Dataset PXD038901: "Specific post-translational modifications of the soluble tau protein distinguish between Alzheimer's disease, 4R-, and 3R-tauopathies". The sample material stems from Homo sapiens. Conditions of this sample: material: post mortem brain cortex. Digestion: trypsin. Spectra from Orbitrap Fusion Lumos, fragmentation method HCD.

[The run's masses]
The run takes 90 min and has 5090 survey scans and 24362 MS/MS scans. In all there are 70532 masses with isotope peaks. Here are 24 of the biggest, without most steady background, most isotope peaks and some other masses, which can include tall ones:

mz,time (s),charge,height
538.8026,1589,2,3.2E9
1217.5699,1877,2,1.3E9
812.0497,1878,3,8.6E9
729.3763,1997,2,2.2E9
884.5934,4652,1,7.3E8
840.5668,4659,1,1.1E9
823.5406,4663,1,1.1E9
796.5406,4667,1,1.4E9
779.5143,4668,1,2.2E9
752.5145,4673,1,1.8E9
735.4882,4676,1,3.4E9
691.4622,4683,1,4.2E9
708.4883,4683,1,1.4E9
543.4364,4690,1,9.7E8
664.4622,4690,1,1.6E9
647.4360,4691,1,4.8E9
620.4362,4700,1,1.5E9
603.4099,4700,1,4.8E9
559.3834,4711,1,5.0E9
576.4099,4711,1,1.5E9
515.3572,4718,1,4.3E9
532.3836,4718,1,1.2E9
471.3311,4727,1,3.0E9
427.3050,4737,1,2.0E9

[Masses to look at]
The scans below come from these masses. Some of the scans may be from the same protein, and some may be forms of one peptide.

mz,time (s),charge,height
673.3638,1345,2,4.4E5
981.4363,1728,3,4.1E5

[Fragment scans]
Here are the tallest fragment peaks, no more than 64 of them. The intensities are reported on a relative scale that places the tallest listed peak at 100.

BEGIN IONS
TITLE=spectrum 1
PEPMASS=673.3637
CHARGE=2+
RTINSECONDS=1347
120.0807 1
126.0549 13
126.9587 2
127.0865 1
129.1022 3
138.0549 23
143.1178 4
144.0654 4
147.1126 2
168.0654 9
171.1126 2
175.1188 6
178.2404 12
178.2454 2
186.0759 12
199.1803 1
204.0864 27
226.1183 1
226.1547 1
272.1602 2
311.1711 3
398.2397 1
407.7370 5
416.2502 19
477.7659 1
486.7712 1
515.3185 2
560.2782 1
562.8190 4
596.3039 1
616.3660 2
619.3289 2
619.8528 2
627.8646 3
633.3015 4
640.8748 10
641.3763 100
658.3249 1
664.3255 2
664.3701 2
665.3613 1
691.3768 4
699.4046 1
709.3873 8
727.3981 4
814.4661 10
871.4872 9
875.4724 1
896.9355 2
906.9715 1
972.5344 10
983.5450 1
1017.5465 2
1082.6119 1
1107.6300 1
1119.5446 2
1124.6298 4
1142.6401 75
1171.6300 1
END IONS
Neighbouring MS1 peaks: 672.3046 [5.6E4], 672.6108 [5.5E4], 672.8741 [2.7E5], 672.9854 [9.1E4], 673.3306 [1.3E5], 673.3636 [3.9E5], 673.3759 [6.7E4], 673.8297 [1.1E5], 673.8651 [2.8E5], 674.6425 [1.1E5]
Match: GLTGPTTVPATK and O-linked sugar of composition HexNAc1 (+203.079 Da), position not fixed by the fragments
P(correct): 90%
Other contenders: none
From: Protein bassoon (BSN, Q9UPA5)
Annotation: y1 147.1126; y4 416.2502; y5 515.3185; y6 616.3660; y8 814.4661; y8^2 407.7370; y9 871.4872; y10 972.5344; y10^2 486.7712; b2 171.1126; b3 272.1602; b8 727.3981; y1-18 129.1022; y4-18 398.2397; y7-18 699.4046; y10-18^2 477.7659; b4-18 311.1711; b8-18 709.3873; a2 143.1178; HexNAc fragment 138.0549; HexNAc fragment 144.0654; HexNAc-2H2O 168.0654; HexNAc-H2O 186.0759; HexNAc 204.0864; Y0 1142.6401

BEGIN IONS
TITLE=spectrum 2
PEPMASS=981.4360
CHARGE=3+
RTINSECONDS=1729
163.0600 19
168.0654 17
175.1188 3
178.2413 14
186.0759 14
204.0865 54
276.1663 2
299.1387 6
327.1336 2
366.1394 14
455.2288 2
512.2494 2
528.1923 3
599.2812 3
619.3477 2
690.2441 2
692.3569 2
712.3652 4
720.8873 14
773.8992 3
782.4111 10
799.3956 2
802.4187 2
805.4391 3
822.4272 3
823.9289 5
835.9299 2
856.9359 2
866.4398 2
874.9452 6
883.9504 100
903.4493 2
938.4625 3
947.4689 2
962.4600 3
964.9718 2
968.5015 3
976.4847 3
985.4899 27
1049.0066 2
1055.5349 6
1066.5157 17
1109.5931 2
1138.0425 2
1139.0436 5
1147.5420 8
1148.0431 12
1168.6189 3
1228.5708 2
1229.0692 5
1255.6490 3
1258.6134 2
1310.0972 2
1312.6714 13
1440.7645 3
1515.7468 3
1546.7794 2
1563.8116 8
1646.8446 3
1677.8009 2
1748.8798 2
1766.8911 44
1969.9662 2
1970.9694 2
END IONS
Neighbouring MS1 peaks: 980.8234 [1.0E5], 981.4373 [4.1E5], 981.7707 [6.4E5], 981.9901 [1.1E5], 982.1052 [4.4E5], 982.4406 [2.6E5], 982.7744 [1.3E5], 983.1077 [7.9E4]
Match: YYKGSLSYLN[+1378.4757]VTR
P(correct): 90%
Other contenders: none
From: Cathepsin D (CTSD, P07339)
Annotation: y1 175.1188; y2 276.1663; y10 1109.5931; y11^2 619.3477; b2 327.1336; b3 455.2288; b4 512.2494; b5 599.2812; b6 712.3652; b7 799.3956; b8 962.4600; a2 299.1387; HexNAc-2H2O 168.0654; HexNAc-H2O 186.0759; HexNAc 204.0865; HexHexNAc 366.1394; Hex2HexNAc 528.1923; Y0^2 782.4111; Y1^2 883.9504; Y2^2 985.4899; Y3^2 1066.5157; Y4^2 1147.5420; Y5^2 1228.5708; Y0 1563.8116; Y1 1766.8911; Y2 1969.9662; Y4^2+i 1148.0431; Y5^2+i 1229.0692; Y2+i 1970.9694

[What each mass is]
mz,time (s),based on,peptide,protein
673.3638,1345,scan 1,"GLTGPTTVPATK and O-linked sugar of composition HexNAc1 (+203.079 Da), position not fixed by the fragments",BSN
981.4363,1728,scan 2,YYKGSLSYLN[+1378.4757]VTR,CTSD